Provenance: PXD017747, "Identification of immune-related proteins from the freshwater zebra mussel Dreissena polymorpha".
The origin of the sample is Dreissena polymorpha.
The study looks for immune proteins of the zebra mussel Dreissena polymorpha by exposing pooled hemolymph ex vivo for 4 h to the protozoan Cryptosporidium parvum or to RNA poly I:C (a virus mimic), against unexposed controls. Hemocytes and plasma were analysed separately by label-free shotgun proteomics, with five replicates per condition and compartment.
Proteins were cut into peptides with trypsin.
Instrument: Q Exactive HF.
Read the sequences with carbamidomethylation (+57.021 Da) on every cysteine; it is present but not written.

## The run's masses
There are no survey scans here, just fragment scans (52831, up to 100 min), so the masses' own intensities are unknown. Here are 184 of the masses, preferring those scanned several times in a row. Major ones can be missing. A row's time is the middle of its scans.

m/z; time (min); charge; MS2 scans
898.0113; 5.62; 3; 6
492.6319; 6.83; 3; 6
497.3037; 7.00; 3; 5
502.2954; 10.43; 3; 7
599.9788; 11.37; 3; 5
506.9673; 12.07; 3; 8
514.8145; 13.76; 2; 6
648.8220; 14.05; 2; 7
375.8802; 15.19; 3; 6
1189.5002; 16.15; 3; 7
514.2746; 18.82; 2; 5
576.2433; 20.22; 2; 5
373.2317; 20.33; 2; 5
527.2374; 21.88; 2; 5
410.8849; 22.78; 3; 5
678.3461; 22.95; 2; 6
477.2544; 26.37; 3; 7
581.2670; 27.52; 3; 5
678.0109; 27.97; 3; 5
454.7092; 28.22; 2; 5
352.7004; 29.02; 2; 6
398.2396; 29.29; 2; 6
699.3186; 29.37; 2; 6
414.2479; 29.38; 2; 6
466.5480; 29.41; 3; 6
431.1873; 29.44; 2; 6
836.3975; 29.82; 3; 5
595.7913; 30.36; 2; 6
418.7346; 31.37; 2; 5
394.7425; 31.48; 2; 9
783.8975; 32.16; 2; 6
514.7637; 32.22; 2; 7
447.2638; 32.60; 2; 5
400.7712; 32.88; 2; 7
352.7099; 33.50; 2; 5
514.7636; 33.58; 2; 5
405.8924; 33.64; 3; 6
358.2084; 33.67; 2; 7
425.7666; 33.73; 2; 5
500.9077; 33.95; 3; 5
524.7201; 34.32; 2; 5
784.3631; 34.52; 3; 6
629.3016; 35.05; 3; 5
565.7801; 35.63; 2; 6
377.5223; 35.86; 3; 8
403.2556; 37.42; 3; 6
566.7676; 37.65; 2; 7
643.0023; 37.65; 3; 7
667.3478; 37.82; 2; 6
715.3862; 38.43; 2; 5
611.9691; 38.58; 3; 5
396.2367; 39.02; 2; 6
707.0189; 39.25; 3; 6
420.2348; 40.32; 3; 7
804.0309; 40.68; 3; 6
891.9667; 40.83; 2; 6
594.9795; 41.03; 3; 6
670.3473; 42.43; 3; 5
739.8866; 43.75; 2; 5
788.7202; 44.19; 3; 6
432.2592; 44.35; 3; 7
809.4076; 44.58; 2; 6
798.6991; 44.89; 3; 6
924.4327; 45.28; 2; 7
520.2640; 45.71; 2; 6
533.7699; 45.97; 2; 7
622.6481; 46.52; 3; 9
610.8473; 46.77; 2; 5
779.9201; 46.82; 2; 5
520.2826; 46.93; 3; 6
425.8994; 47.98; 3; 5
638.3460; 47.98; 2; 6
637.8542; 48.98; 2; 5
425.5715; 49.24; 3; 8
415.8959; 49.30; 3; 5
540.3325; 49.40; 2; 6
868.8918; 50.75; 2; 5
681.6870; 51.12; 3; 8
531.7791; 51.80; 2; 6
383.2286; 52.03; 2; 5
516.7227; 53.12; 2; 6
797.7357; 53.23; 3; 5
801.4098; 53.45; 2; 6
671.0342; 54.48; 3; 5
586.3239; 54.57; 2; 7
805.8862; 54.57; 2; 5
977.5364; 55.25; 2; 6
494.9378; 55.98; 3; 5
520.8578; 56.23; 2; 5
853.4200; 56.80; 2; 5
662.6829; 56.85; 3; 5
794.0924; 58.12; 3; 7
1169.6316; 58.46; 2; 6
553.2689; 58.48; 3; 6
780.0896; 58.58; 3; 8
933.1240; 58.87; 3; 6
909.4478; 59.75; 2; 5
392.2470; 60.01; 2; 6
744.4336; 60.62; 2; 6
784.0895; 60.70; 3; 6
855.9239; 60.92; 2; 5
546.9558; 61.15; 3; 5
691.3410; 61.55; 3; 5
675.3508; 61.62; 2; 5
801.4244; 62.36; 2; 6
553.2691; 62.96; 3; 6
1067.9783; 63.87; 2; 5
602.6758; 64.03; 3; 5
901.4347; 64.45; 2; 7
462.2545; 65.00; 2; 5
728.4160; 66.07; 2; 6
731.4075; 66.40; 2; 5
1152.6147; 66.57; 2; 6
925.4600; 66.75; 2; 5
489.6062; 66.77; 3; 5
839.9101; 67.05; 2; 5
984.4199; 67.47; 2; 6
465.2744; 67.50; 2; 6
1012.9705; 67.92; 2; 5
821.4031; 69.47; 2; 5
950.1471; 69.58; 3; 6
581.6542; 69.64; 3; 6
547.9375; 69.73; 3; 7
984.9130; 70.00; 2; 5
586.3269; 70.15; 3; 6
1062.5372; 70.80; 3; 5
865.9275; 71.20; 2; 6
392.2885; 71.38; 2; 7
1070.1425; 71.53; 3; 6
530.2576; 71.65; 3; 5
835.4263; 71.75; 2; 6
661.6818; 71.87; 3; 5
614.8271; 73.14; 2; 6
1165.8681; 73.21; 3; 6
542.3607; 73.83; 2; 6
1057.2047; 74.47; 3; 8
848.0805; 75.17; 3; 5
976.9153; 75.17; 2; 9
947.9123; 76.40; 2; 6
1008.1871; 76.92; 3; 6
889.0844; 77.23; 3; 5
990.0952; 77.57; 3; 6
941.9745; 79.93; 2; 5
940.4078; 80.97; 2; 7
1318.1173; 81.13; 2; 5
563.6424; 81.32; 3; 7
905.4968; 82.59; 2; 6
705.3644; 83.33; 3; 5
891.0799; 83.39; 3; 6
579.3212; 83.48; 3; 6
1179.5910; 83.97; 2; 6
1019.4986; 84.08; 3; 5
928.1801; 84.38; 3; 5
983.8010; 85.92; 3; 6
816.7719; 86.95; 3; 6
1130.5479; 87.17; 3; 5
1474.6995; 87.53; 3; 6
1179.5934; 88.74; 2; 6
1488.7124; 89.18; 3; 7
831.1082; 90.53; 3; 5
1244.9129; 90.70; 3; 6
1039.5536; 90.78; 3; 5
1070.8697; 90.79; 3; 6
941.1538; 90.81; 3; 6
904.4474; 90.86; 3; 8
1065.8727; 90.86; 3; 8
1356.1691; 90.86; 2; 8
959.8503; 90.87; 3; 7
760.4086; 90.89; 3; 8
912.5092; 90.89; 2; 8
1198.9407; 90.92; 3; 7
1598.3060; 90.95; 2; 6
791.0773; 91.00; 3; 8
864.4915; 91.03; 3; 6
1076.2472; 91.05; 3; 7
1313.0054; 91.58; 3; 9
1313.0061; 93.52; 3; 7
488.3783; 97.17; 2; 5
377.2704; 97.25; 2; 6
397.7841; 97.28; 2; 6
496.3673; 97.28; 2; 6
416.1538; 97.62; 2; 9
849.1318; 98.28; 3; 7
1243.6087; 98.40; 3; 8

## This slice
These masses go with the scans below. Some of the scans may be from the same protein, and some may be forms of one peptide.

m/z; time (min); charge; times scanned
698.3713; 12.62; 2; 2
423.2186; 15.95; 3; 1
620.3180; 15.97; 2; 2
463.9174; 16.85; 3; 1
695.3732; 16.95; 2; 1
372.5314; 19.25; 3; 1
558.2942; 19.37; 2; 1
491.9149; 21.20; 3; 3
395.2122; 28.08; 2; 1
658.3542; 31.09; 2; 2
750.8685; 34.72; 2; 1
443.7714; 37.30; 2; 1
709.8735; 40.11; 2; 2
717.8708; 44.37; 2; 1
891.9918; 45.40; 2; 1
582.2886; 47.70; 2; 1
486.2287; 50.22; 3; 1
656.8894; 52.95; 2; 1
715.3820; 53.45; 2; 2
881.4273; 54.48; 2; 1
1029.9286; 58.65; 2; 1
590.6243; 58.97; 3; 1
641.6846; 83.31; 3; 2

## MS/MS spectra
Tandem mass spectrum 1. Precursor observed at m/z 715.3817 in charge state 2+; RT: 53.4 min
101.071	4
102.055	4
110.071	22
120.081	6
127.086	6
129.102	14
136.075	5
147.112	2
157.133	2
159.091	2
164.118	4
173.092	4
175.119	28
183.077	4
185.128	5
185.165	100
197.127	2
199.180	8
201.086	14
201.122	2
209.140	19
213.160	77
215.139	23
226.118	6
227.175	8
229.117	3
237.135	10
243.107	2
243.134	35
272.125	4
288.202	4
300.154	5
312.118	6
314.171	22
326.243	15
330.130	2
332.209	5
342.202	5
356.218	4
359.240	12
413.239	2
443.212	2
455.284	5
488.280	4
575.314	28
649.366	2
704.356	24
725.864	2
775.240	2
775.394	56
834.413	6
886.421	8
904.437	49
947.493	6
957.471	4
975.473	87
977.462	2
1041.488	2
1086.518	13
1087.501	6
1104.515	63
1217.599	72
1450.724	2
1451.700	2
ID: VILEAEAESEAIR [0.99]
From: Band 7 domain-containing protein (DPMN_150656, A0A9D4FI36)
Annotation: y1 +R (175.12), y2 +I (288.20), y3 +A (359.24), y4 +E (488.28), y5 +S (575.31), y6 +E (704.36), y7 +A (775.39), y8 +E (904.44), y9 +A (975.47), y10 +E (1104.52), y11 +L (1217.60), b2 +VI (213.16), b3 +L (326.24), b4 +E (455.28), y8-H2O (886.42), y9-H2O (957.47), a2 (185.17), int(AI-CO) (157.13), int(EA-CO) (173.09), int(EA-H2O) (183.08), int(AI) (185.13), int(IL-CO) (199.18), int(EA) (201.09), int(LE-CO) (215.14), int(IL) (227.18), int(LE) (243.13), int(AEA) (272.13), int(EAE-H2O) (312.12), int(LEA) (314.17), int(EAE) (330.13), int(ILE) (356.22), int(LEAE) (443.21), immonium E (102.06)

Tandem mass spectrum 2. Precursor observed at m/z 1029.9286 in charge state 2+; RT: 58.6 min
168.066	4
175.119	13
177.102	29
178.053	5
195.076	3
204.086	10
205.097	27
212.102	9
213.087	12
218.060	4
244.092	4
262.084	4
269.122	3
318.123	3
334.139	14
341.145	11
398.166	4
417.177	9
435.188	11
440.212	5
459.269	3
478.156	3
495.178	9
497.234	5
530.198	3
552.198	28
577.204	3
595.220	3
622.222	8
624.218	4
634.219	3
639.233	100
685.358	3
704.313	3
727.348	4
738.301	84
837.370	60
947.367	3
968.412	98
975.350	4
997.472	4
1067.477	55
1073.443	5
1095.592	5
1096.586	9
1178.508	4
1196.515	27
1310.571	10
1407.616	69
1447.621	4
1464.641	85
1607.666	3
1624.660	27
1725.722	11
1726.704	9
ID: GFETCGPNEVMVVSGCCR [0.99]
From: Band 7 domain-containing protein (DPMN_150656, A0A9D4FI36)
Annotation: y1 +R (175.12), y3 +CC (495.18), y4 +G (552.20), y5 +S (639.23), y6 +V (738.30), y7 +V (837.37), y8 +M (968.41), y9 +V (1067.48), y10 +E (1196.52), y11 +N (1310.57), y12 +P (1407.62), y12++ (704.31), y13 +G (1464.64), y14 +C (1624.66), y15 +T (1725.72), b2 +GF (205.10), b3 +E (334.14), b4 +T (435.19), b5 +C (595.22), y2-NH3 (318.12), y3-NH3 (478.16), y10-H2O (1178.51), y13-NH3 (1447.62), b4-H2O (417.18), b5-H2O (577.20), b9-NH3 (975.35), b10-H2O (1073.44), a2 (177.10), int(PN) (212.10), int(CG) (218.06), int(NE) (244.09), int(TC) (262.08), int(GPN) (269.12), int(PNE) (341.15), int(GPNE) (398.17), int(PNEV) (440.21)

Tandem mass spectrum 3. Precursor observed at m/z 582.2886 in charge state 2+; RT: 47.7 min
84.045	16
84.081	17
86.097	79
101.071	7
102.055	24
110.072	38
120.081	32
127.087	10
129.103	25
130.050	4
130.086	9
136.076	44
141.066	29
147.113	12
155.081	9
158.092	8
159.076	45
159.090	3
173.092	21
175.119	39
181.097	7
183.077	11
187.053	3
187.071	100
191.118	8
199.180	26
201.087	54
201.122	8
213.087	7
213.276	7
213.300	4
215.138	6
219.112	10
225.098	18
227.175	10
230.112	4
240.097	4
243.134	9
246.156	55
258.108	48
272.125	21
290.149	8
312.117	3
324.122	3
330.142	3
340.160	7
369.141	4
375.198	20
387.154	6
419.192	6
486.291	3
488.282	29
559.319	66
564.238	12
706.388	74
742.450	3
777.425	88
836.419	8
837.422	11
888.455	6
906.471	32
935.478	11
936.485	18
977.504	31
ID: GEAEAFAIEAR [0.99]
From: Band 7 domain-containing protein (DPMN_150656, A0A9D4FI36)
Annotation: y1 +R (175.12), y2 +A (246.16), y3 +E (375.20), y4 +I (488.28), y5 +A (559.32), y6 +F (706.39), y7 +A (777.43), y8 +E (906.47), y9 +A (977.50), b2 +GE (187.07), b3 +A (258.11), b4 +E (387.15), y1-NH3 (158.09), y8-H2O (888.46), b3-H2O (240.10), b4-H2O (369.14), a2 (159.08), a3 (230.11), int(EA-CO) (173.09), int(EA-H2O) (183.08), int(AF-CO) (191.12), int(EA) (201.09), int(IE-CO) (215.14), int(AF) (219.11), int(IE) (243.13), int(AEA) (272.13), int(AFA) (290.15), int(AEAF) (419.19), immonium E-H2O (84.05), immonium L/I (86.10), immonium E (102.06), immonium F (120.08)

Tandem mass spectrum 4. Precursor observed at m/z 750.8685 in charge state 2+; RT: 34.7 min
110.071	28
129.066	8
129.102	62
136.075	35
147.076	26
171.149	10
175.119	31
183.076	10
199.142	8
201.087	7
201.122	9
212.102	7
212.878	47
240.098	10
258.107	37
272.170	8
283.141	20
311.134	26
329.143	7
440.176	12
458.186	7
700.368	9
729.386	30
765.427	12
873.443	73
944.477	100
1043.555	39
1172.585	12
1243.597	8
ID: EAGAEVAGSPAEVASR [0.99]
From: 3-hydroxyisobutyrate dehydrogenase (DPMN_176093, A0A9D4EAB0)
Annotation: y1 +R (175.12), y7 (729.39), y9 +GS (873.44), y10 +A (944.48), y11 +V (1043.56), y12 +E (1172.59), b2 +EA (201.09), b3 +G (258.11), b4 +A (329.14), b5 +E (458.19), b2-H2O (183.08), b3-H2O (240.10), b4-H2O (311.13), b5-H2O (440.18), int(AG) (129.07)

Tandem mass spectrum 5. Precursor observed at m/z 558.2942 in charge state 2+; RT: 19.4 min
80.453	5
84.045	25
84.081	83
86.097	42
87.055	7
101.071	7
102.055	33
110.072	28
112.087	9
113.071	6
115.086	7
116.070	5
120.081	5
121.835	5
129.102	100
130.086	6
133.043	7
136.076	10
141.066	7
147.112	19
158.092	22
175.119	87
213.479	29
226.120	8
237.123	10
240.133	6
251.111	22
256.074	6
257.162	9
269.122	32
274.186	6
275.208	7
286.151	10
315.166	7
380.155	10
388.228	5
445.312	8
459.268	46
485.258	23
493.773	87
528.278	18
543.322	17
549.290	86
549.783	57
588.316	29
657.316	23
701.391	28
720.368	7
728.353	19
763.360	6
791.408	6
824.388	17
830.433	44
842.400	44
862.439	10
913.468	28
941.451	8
ID: ERELEANVR [0.99]
From: Band 7 domain-containing protein (DPMN_150656, A0A9D4FI36)
Annotation: y1 +R (175.12), y2 +V (274.19), y3 +N (388.23), y4 +A (459.27), y5 +E (588.32), y6 +L (701.39), y7 +E (830.43), y8++ +R (493.77), b2 +ER (286.15), b4 +EL (528.28), b5 +E (657.32), b6 +A (728.35), b7 +N (842.40), b8 +V (941.45), y1-NH3 (158.09), y2-NH3 (257.16), y8-NH3++ (485.26), b2-NH3 (269.12), b7-H2O (824.39), a1 (102.06), a8 (913.47), precursor-H2O++ (549.29), precursor-NH3++ (549.78), immonium E-H2O (84.05), immonium L/I (86.10), immonium N (87.06), immonium R-NH3 (112.09)

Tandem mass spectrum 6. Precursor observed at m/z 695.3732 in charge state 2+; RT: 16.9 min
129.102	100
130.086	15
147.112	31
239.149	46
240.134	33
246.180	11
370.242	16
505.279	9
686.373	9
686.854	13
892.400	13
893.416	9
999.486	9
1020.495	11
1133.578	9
ID: QKIKEEEMQVK [0.99]
From: Band 7 domain-containing protein (DPMN_150656, A0A9D4FI36)
Annotation: y1 +K (147.11), y2 +V (246.18), y4 +MQ (505.28), y7 +EEE (892.40), y8 +K (1020.50), y9 +I (1133.58), b3 +QKI (370.24), y1-H2O (129.10), y1-NH3 (130.09), b2-H2O (239.15), b2-NH3 (240.13), precursor-NH3++ (686.85)

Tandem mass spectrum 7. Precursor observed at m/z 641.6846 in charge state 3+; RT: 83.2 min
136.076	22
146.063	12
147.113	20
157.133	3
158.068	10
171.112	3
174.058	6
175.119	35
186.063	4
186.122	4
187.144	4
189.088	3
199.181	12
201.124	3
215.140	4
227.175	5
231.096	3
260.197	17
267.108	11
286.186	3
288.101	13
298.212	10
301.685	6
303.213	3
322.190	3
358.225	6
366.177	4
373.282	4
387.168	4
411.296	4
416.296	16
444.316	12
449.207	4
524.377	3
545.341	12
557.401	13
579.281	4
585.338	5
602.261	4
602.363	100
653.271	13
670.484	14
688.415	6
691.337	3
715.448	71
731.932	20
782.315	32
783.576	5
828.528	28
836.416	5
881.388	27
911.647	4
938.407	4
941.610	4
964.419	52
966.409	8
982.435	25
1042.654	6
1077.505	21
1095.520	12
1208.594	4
ID: (ac)-MNVEHEVTLLIGEIKR [0.99]
From: Costars domain-containing protein (DPMN_127654, A0A9D4GY55)
Annotation: y1 +R (175.12), y2 +K (303.21), y3 +I (416.30), y4 +E (545.34), y5 +G (602.36), y5++ (301.69), y6 +I (715.45), y6++ (358.23), y7 +L (828.53), y8 +L (941.61), y9 +T (1042.65), b1 +(ac)-M (174.06), b2 +N (288.10), b3 +V (387.17), b5 +EH (653.27), b6 +E (782.32), b7 +V (881.39), b8 +T (982.44), b9 +L (1095.52), b10 +L (1208.59), y2-NH3 (286.19), y5-NH3 (585.34), b8-H2O (964.42), b9-H2O (1077.51), a1 (146.06), int(IG) (171.11), int(TL-CO) (187.14), int(LL-CO) (199.18), int(VT) (201.12), int(TL) (215.14), int(LL) (227.18), int(EH) (267.11), int(VEH) (366.18)

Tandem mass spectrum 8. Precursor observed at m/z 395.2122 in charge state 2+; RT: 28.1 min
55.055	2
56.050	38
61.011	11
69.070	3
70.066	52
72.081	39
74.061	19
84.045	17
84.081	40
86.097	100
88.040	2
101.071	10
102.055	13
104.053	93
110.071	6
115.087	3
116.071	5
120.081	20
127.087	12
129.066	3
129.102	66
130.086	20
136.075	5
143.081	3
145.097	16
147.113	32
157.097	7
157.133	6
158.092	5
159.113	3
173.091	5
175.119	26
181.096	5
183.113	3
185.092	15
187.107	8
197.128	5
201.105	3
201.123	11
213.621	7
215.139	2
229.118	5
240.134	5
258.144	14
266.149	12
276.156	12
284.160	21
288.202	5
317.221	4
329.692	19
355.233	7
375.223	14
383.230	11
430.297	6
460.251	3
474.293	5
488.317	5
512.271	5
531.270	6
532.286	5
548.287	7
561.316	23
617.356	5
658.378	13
ID: MPSVVEK [0.95]
From: Band 7 domain-containing protein (DPMN_150656, A0A9D4FI36)
Annotation: y1 +K (147.11), y2 +E (276.16), y3 +V (375.22), y4 +V (474.29), y6 +PS (658.38), y6++ (329.69), y1-H2O (129.10), y1-NH3 (130.09), y2-H2O (258.14), a2 (201.11), int(PSV-H2O) (266.15), int(PSV) (284.16), int(PSVV) (383.23), int(PSVVE) (512.27), immonium P (70.07), immonium V (72.08), immonium E-H2O (84.05), immonium K-NH3 (84.08), immonium E (102.06), immonium M (104.05)

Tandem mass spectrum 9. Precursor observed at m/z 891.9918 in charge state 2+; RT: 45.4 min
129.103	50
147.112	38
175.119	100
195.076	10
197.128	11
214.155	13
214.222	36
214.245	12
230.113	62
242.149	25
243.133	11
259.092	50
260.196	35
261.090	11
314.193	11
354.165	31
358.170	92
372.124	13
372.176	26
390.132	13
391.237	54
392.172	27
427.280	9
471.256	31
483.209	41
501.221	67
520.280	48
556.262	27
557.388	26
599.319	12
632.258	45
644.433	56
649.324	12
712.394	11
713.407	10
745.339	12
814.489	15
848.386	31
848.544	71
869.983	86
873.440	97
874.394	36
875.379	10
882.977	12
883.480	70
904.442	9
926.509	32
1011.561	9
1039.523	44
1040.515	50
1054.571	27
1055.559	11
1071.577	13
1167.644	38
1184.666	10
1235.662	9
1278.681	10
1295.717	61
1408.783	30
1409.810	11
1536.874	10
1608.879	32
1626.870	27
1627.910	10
ID: TQQIQLQEQEIIRR [0.99]
From: Band 7 domain-containing protein (DPMN_150656, A0A9D4FI36)
Annotation: y1 +R (175.12), y4 +IIR (557.39), y6 +QE (814.49), y8 +QE (1071.58), y9 +L (1184.67), y11++ +IQ (713.41), b2 +TQ (230.11), b3 +Q (358.17), b4 +I (471.26), b5 +Q (599.32), b6 +L (712.39), b13 (1608.88), y2-NH3 (314.19), y3-NH3 (427.28), y7-NH3 (926.51), y8-NH3 (1054.57), y9-NH3 (1167.64), y10-NH3 (1295.72), y11-NH3 (1408.78), y12-NH3 (1536.87), precursor-H2O++ (882.98), precursor-NH3++ (883.48)

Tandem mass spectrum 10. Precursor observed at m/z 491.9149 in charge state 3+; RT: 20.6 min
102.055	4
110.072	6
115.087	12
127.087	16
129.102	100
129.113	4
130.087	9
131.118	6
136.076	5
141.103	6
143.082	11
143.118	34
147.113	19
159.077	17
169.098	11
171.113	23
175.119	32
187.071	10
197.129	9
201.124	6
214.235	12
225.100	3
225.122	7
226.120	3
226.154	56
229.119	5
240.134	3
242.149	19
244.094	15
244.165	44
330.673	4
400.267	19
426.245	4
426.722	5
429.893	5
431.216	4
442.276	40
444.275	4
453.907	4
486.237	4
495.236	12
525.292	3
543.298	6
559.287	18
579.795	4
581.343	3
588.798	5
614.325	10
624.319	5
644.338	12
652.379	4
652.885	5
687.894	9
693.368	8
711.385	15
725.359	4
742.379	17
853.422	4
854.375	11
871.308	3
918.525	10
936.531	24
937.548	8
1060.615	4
ID: DAGIKEAEAEERR [0.99]
From: Band 7 domain-containing protein (DPMN_150656, A0A9D4FI36)
Annotation: y1 +R (175.12), y5++ (330.67), y8++ +EAE (495.24), y9++ +K (559.29), y11++ +GI (644.34), y11+++ (429.89), b2 +DA (187.07), b3 +G (244.09), b6 +IKE (614.33), a2 (159.08), precursor-NH3+++ (486.24), immonium E (102.06), immonium R (129.11)
Apparently also in the isolation window: VAAAPKPKPAPAMPK (3+), giving y1 (147.11), b2 (171.11), b3 (242.15), y2 (244.17), y5 (543.30), y7 (711.39), y9 (936.53)

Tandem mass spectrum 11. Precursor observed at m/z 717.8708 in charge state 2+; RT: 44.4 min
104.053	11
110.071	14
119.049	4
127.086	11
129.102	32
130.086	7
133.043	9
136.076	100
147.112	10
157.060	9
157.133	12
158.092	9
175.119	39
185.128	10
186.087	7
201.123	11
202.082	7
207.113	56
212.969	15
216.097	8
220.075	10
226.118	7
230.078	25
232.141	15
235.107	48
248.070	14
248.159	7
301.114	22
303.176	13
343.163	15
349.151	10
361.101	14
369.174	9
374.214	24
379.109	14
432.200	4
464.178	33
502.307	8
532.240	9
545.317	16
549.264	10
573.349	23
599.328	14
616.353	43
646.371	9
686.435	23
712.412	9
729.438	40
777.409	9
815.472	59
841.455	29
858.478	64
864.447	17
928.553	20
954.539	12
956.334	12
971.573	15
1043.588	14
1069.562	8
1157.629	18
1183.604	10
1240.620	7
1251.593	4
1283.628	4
ID: YANDIEIAK(carb)AQR [0.90]
From: Band 7 domain-containing protein (DPMN_150656, A0A9D4FI36)
Annotation: y1 +R (175.12), y2 +Q (303.18), y3 +A (374.21), y4 +K(carb) (545.32), y5 +A (616.35), y6 +I (729.44), y7 +E (858.48), b2 +YA (235.11), b3 +N (349.15), b4 +D (464.18), y1-NH3 (158.09), y5-NH3 (599.33), y6-NH3 (712.41), y7-NH3 (841.46), y8-NH3 (954.54), y9-NH3 (1069.56), y10-NH3 (1183.60), a2 (207.11), int(IA-CO) (157.13), int(IA) (185.13), int(AN) (186.09), int(ND-CO) (202.08), int(ND) (230.08), int(AND) (301.11), int(NDI) (343.16), immonium Y (136.08)

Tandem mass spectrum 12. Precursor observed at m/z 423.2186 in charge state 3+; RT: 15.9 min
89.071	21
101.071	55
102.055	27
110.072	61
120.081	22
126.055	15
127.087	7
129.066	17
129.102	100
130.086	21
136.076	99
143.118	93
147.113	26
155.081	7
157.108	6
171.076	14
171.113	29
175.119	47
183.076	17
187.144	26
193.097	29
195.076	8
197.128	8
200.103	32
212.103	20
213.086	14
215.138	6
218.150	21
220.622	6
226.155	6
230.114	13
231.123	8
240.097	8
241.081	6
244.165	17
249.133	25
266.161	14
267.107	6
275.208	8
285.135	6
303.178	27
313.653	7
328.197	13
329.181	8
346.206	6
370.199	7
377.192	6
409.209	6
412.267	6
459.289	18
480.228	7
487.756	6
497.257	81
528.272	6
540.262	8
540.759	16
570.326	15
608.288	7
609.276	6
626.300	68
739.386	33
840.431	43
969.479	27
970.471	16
ID: VAQETLEGHQR [0.99]
From: Band 7 domain-containing protein (DPMN_150656, A0A9D4FI36)
Annotation: y1 +R (175.12), y2 +Q (303.18), y3++ +H (220.62), y4 +G (497.26), y4++ (249.13), y5 +E (626.30), y5++ (313.65), y6 +L (739.39), y6++ (370.20), y7 +T (840.43), y8 +E (969.48), b2 +VA (171.11), y1-H2O (157.11), y4-NH3 (480.23), y5-H2O (608.29), y5-NH3 (609.28), y9-H2O++ (540.26), y9-NH3++ (540.76), a2 (143.12), int(TL-CO) (187.14), int(TL-H2O) (197.13), int(AQ) (200.10), int(TL) (215.14), immonium Q (101.07), immonium E (102.06), immonium H (110.07)

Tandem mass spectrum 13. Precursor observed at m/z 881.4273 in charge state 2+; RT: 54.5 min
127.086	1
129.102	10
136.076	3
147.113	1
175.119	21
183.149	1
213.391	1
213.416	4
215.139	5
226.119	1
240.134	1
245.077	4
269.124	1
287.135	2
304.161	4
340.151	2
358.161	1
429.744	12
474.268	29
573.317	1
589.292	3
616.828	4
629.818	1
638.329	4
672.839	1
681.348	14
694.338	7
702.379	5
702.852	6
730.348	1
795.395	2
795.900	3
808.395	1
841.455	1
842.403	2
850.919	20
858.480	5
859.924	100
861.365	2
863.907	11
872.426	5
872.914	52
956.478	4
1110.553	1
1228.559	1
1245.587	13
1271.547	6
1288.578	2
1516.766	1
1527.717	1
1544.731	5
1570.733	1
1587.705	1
ID: no reliable match

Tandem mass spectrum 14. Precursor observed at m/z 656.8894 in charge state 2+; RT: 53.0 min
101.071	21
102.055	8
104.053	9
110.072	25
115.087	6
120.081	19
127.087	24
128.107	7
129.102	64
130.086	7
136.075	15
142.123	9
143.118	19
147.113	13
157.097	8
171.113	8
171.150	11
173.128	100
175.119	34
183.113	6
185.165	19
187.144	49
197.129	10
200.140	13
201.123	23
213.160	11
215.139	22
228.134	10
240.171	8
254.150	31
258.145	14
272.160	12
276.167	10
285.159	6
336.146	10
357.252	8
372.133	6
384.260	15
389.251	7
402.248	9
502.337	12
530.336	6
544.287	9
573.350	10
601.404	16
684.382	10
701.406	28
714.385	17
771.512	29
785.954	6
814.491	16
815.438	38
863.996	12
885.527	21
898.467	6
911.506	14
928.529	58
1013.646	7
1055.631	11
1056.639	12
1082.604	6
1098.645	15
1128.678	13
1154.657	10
ID: LTGINIQK(carb)NIR [0.90]
From: Band 7 domain-containing protein (DPMN_150656, A0A9D4FI36)
Annotation: y1 +R (175.12), y3 +NI (402.25), y4 +K(carb) (573.35), y5 +Q (701.41), y6 +I (814.49), y7 +N (928.53), y9 +GI (1098.65), b2 +LT (215.14), b3 +G (272.16), y5-NH3 (684.38), y7-NH3 (911.51), b2-H2O (197.13), b3-H2O (254.15), a2 (187.14), int(GIN) (285.16), immonium Q (101.07)

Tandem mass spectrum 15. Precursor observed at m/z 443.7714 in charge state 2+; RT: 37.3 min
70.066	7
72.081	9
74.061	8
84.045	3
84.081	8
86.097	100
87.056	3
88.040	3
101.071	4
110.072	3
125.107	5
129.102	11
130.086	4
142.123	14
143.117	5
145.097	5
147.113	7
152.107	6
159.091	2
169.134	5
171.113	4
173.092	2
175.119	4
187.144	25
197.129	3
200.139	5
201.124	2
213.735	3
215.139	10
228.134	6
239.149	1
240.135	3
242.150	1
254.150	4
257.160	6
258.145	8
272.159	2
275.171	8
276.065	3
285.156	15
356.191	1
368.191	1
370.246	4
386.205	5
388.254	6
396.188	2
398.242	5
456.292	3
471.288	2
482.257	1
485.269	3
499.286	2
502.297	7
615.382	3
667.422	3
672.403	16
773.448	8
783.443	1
Compared with scan 14, this peptide measures about 426.24 Da lighter. The peaks in common include scan 14's b2 and b3. Shifted by that mass: scan 14's y4 to 147.11 (y1 here), y5 to 275.17 (y2 here), y6 to 388.25 (y3 here), y7 to 502.30 (y4 here), y9 to 672.40 (y6 here).
ID: LTGINIQK [0.99]
From: Band 7 domain-containing protein (DPMN_150656, A0A9D4FI36)
Annotation: y1 +K (147.11), y2 +Q (275.17), y3 +I (388.25), y4 +N (502.30), y5 +I (615.38), y6 +G (672.40), y7 +T (773.45), b2 +LT (215.14), b3 +G (272.16), b5 +IN (499.29), y1-H2O (129.10), y1-NH3 (130.09), y2-H2O (257.16), y2-NH3 (258.15), y3-H2O (370.25), y4-NH3 (485.27), b2-H2O (197.13), b3-H2O (254.15), b5-NH3 (482.26), a2 (187.14), a5 (471.29), int(GI-CO) (143.12), int(GI) (171.11), int(IN-CO) (200.14), int(IN) (228.13), int(IQ) (242.15), int(GIN) (285.16), int(NIQ) (356.19), int(TGIN) (386.21), int(GINI) (398.24), immonium T (74.06), immonium Q-NH3 (84.05), immonium K-NH3 (84.08), immonium L/I (86.10), immonium N (87.06), immonium Q (101.07)

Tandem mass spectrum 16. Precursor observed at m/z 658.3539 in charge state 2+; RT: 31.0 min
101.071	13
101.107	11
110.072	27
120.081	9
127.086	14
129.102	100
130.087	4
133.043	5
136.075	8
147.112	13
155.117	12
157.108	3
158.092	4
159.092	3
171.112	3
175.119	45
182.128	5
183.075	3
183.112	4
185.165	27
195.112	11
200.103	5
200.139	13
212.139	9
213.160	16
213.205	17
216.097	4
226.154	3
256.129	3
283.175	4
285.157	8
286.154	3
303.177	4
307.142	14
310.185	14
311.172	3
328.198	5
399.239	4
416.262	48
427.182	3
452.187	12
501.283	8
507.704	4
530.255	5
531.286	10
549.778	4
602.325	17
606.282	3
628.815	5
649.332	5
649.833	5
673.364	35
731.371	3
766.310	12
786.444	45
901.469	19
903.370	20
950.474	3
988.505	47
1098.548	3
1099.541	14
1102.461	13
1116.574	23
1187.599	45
ID: KAQSDLAADLQR [0.99]
From: Band 7 domain-containing protein (DPMN_150656, A0A9D4FI36)
Annotation: y1 +R (175.12), y2 +Q (303.18), y3 +L (416.26), y4 +D (531.29), y5 +A (602.33), y6 +A (673.36), y7 +L (786.44), y8 +D (901.47), y9 +S (988.51), y10 +Q (1116.57), y11 +A (1187.60), b2 +KA (200.14), b3 +Q (328.20), b5 +SD (530.26), y1-H2O (157.11), y1-NH3 (158.09), y2-NH3 (286.15), y3-NH3 (399.24), y10-H2O (1098.55), y10-NH3 (1099.54), y10-H2O++ (549.78), b2-H2O (182.13), b2-NH3 (183.11), b3-H2O (310.19), b3-NH3 (311.17), a1 (101.11), precursor-NH3++ (649.83), int(AQ) (200.10), int(QS) (216.10), immonium Q (101.07)

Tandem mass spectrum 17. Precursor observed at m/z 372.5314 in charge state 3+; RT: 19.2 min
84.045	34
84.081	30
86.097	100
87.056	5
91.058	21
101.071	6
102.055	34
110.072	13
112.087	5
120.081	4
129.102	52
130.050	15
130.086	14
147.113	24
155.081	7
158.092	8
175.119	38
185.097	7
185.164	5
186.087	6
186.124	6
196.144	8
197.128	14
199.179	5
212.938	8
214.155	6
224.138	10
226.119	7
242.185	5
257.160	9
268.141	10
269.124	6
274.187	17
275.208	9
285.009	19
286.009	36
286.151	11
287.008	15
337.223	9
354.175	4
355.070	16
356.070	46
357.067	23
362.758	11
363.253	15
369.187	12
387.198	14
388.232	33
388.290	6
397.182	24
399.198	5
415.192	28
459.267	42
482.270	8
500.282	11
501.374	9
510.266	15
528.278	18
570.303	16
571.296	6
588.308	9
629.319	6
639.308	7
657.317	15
The same neutral mass as scan 5, in a different charge state and at about the same time. Shared peaks include that scan's b2, b4, b5, y1, y2, y3, y4 and y5.
ID: ERELEANVR [0.99]
From: Band 7 domain-containing protein (DPMN_150656, A0A9D4FI36)
Annotation: y1 +R (175.12), y2 +V (274.19), y3 +N (388.23), y4 +A (459.27), y5 +E (588.31), b2 +ER (286.15), b3 +E (415.19), b4 +L (528.28), b5 +E (657.32), y1-NH3 (158.09), y2-NH3 (257.16), y5-H2O (570.30), b2-H2O (268.14), b2-NH3 (269.12), b3-H2O (397.18), b4-H2O (510.27), b5-H2O (639.31), a1 (102.06), a3 (387.20), a4 (500.28), int(AN) (186.09), immonium E-H2O (84.05), immonium L/I (86.10), immonium N (87.06), immonium R-NH3 (112.09)

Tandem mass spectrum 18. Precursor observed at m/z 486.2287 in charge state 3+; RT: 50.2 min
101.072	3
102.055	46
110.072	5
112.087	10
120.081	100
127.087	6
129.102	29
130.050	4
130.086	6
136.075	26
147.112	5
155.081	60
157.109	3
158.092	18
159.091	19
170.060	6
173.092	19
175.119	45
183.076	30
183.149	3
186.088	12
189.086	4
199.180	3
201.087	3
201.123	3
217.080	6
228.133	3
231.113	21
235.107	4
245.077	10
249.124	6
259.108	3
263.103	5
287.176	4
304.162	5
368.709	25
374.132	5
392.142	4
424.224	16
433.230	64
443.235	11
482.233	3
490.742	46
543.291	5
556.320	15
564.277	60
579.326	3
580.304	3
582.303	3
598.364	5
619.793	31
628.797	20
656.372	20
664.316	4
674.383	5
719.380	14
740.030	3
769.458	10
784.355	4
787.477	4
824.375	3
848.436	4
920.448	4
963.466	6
ID: EAEFDEYLRER [0.99]
From: FF domain-containing protein (DPMN_169314, A0A9D4J0F5)
Annotation: y1 +R (175.12), y2 +E (304.16), y4++ +LR (287.18), y5++ +Y (368.71), y6++ +E (433.23), y7++ +D (490.74), y8++ +F (564.28), y9++ +E (628.80), y10++ +A (664.32), b2 +EA (201.09), y1-H2O (157.11), y1-NH3 (158.09), y3-NH3 (443.24), y4-NH3 (556.32), y5-NH3 (719.38), y6-H2O++ (424.22), y7-NH3++ (482.23), y9-H2O++ (619.79), b2-H2O (183.08), a1 (102.06), a2 (173.09), int(DE-CO) (217.08), int(FD-CO) (235.11), int(DE) (245.08), int(FD) (263.10), int(EFD-H2O) (374.13), int(EFD) (392.14), immonium R-NH3 (112.09), immonium F (120.08), immonium Y (136.08)

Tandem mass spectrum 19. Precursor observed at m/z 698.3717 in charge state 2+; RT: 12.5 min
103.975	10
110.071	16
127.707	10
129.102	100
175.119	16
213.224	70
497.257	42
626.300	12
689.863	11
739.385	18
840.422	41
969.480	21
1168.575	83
Compared with scan 12, this peptide measures about 128.09 Da heavier. The peaks in common include that scan's y1, y4, y5, y6, y7 and y8.
ID: KVAQETLEGHQR [0.99]
From: Band 7 domain-containing protein (DPMN_150656, A0A9D4FI36)
Annotation: y1 +R (175.12), y4 +GHQ (497.26), y5 +E (626.30), y6 +L (739.39), y7 +T (840.42), y8 +E (969.48), y10 +AQ (1168.58), precursor-NH3++ (689.86), immonium H (110.07)

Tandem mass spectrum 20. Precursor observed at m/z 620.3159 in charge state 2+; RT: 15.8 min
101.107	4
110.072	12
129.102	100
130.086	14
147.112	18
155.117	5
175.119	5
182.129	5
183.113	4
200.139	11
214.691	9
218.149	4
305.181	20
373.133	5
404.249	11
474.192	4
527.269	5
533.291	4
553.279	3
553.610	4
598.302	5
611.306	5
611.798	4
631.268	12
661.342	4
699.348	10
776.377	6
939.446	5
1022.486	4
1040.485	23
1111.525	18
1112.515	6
ID: KATYDQEVSAK [0.99]
From: Band 7 domain-containing protein (DPMN_150656, A0A9D4FI36)
Annotation: y1 +K (147.11), y2 +A (218.15), y3 +S (305.18), y4 +V (404.25), y5 +E (533.29), y6 +Q (661.34), y7 +D (776.38), y8 +Y (939.45), y9 +T (1040.49), y10 +A (1111.53), b2 +KA (200.14), b9 (1022.49), y1-H2O (129.10), y1-NH3 (130.09), b2-H2O (182.13), b2-NH3 (183.11), a1 (101.11), precursor-H2O++ (611.31), precursor-NH3++ (611.80), int(DQE) (373.13)

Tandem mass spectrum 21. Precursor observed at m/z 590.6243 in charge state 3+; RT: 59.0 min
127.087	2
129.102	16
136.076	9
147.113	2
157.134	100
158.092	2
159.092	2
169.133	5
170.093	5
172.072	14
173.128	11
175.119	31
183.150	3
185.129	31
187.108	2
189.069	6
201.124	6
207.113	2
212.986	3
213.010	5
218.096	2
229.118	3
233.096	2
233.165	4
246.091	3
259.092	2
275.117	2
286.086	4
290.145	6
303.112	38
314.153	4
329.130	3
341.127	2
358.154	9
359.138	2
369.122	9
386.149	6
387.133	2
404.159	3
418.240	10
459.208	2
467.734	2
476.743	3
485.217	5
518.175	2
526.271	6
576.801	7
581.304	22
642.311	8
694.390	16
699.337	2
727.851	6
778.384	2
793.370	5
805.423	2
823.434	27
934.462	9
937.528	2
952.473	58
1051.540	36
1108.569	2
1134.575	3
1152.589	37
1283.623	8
ID: AIMGNMTVEEIYKDR [0.99]
From: Band 7 domain-containing protein (DPMN_150656, A0A9D4FI36)
Annotation: y1 +R (175.12), y2 +D (290.15), y3 +K (418.24), y4 +Y (581.30), y5 +I (694.39), y6 +E (823.43), y7 +E (952.47), y7++ (476.74), y8 +V (1051.54), y8++ (526.27), y9 +T (1152.59), y9++ (576.80), y10 +M (1283.62), y10++ (642.31), y11++ +N (699.34), y12++ +G (727.85), y13++ +M (793.37), b2 +AI (185.13), y1-NH3 (158.09), y6-H2O (805.42), y7-H2O (934.46), y7-H2O++ (467.73), y9-H2O (1134.58), a2 (157.13), int(GN) (172.07), int(TV-CO) (173.13), int(MG) (189.07), int(TV) (201.12), int(NM-CO) (218.10), int(VE) (229.12), int(MT) (233.10), int(NM) (246.09), int(EE) (259.09), int(MGN) (303.11), int(GNMT) (404.16), int(TVEE) (459.21), immonium Y (136.08)

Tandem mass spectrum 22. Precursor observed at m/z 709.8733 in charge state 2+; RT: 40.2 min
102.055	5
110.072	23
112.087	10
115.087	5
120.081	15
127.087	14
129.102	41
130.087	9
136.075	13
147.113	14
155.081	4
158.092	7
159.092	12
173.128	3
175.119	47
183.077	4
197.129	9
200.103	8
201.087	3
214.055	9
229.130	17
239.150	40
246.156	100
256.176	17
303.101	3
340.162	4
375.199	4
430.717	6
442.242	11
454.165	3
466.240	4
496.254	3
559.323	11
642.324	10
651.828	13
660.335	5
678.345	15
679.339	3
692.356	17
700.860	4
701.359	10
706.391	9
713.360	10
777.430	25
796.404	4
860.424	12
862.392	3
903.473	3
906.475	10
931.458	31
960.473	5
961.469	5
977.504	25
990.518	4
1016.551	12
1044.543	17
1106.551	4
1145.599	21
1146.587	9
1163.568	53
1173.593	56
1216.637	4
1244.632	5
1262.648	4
Against scan 3, this peptide measures about 255.17 Da heavier. Shared peaks include scan 3's y1, y2, y3, y5, y6, y7, y8 and y9. Moved by the same mass: that scan's b2 to 442.24 (b4 here), b4 to 642.32 (b6 here).
ID: VRGEAEAFAIEAR [0.99]
From: Band 7 domain-containing protein (DPMN_150656, A0A9D4FI36)
Annotation: y1 +R (175.12), y2 +A (246.16), y3 +E (375.20), y5 +AI (559.32), y6 +F (706.39), y7 +A (777.43), y8 +E (906.48), y9 +A (977.50), y10 +E (1106.55), y11 +G (1163.57), y12++ +R (660.34), b2 +VR (256.18), b4 +GE (442.24), b6 +AE (642.32), b7 +A (713.36), b8 +F (860.42), b8++ (430.72), b9 +A (931.46), b9++ (466.24), b10 +I (1044.54), b11 +E (1173.59), b12 +A (1244.63), y1-NH3 (158.09), y2-NH3 (229.13), y9-NH3 (960.47), y12-NH3++ (651.83), b2-NH3 (239.15), b5-NH3 (496.25), a9 (903.47), a10 (1016.55), a11 (1145.60), a12 (1216.64), precursor-H2O++ (700.86), precursor-NH3++ (701.36), int(EA-H2O) (183.08), int(EA) (201.09), immonium E (102.06), immonium R-NH3 (112.09), immonium F (120.08), y9-NH3 M+1 (961.47)

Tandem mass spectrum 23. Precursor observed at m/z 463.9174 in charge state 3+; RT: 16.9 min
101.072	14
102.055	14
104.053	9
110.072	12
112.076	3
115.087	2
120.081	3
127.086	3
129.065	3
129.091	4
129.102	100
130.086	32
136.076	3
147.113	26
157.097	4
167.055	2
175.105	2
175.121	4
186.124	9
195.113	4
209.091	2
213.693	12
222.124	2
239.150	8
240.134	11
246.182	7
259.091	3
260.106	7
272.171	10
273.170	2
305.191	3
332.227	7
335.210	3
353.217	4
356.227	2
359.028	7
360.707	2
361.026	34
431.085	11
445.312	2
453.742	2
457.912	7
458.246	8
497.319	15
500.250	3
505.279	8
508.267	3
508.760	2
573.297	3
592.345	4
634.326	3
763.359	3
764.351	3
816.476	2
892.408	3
The same neutral mass as scan 6, at another charge and at about the same time. Recurring here: that scan's y1, y2, y4 and y7.
ID: QKIKEEEMQVK [0.99]
From: Band 7 domain-containing protein (DPMN_150656, A0A9D4FI36)
Annotation: y1 +K (147.11), y2 +V (246.18), y4 +MQ (505.28), y5 +E (634.33), y6 +E (763.36), y7 +E (892.41), b8++ (508.76), y1-H2O (129.10), y1-NH3 (130.09), y3-H2O (356.23), b2-H2O (239.15), b2-NH3 (240.13), b2-H2O++ (120.08), b3-NH3 (353.22), b5-H2O++ (305.19), b8-NH3++ (500.25), a1 (101.07), precursor-H2O+++ (457.91), precursor-NH3+++ (458.25), immonium E (102.06), immonium M (104.05)

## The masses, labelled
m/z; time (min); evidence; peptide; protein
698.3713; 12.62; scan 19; KVAQETLEGHQR; Band 7 domain-containing protein (A0A9D4FI36)
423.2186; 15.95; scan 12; VAQETLEGHQR; Band 7 domain-containing protein (A0A9D4FI36)
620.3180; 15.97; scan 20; KATYDQEVSAK; Band 7 domain-containing protein (A0A9D4FI36)
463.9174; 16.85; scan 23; QKIKEEEMQVK; Band 7 domain-containing protein (A0A9D4FI36)
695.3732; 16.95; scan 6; QKIKEEEMQVK; Band 7 domain-containing protein (A0A9D4FI36)
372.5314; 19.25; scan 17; ERELEANVR; Band 7 domain-containing protein (A0A9D4FI36)
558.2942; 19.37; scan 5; ERELEANVR; Band 7 domain-containing protein (A0A9D4FI36)
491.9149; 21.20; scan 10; DAGIKEAEAEERR; Band 7 domain-containing protein (A0A9D4FI36)
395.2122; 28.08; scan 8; MPSVVEK; Band 7 domain-containing protein (A0A9D4FI36)
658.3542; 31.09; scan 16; KAQSDLAADLQR; Band 7 domain-containing protein (A0A9D4FI36)
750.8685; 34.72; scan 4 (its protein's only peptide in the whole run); EAGAEVAGSPAEVASR; 3-hydroxyisobutyrate dehydrogenase (A0A9D4EAB0) (rests on one peptide)
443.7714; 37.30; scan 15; LTGINIQK; Band 7 domain-containing protein (A0A9D4FI36)
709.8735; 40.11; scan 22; VRGEAEAFAIEAR; Band 7 domain-containing protein (A0A9D4FI36)
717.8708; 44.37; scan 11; YANDIEIAK(carb)AQR; Band 7 domain-containing protein (A0A9D4FI36)
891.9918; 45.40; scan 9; TQQIQLQEQEIIRR; Band 7 domain-containing protein (A0A9D4FI36)
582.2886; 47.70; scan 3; GEAEAFAIEAR; Band 7 domain-containing protein (A0A9D4FI36)
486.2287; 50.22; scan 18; EAEFDEYLRER; FF domain-containing protein (A0A9D4J0F5)
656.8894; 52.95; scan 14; LTGINIQK(carb)NIR; Band 7 domain-containing protein (A0A9D4FI36)
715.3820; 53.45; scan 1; VILEAEAESEAIR; Band 7 domain-containing protein (A0A9D4FI36)
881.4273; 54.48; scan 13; unassigned; -
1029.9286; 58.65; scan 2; GFETCGPNEVMVVSGCCR; Band 7 domain-containing protein (A0A9D4FI36)
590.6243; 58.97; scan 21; AIMGNMTVEEIYKDR; Band 7 domain-containing protein (A0A9D4FI36)
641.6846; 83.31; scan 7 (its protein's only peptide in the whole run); (ac)-MNVEHEVTLLIGEIKR; Costars domain-containing protein (A0A9D4GY55) (rests on one peptide)

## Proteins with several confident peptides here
- Scans 1, 2, 3, 5, 6, 8, 9, 10, 11, 12, 14, 15, 16, 17, 19, 20, 21, 22 and 23: 17 peptides of Band 7 domain-containing protein (DPMN_150656, A0A9D4FI36). These scans cover residues 2-19, 99-125, 187-199, 204-215, 221-243, 248-258, 263-285, 306-331 and 405-422 of its 428 residues.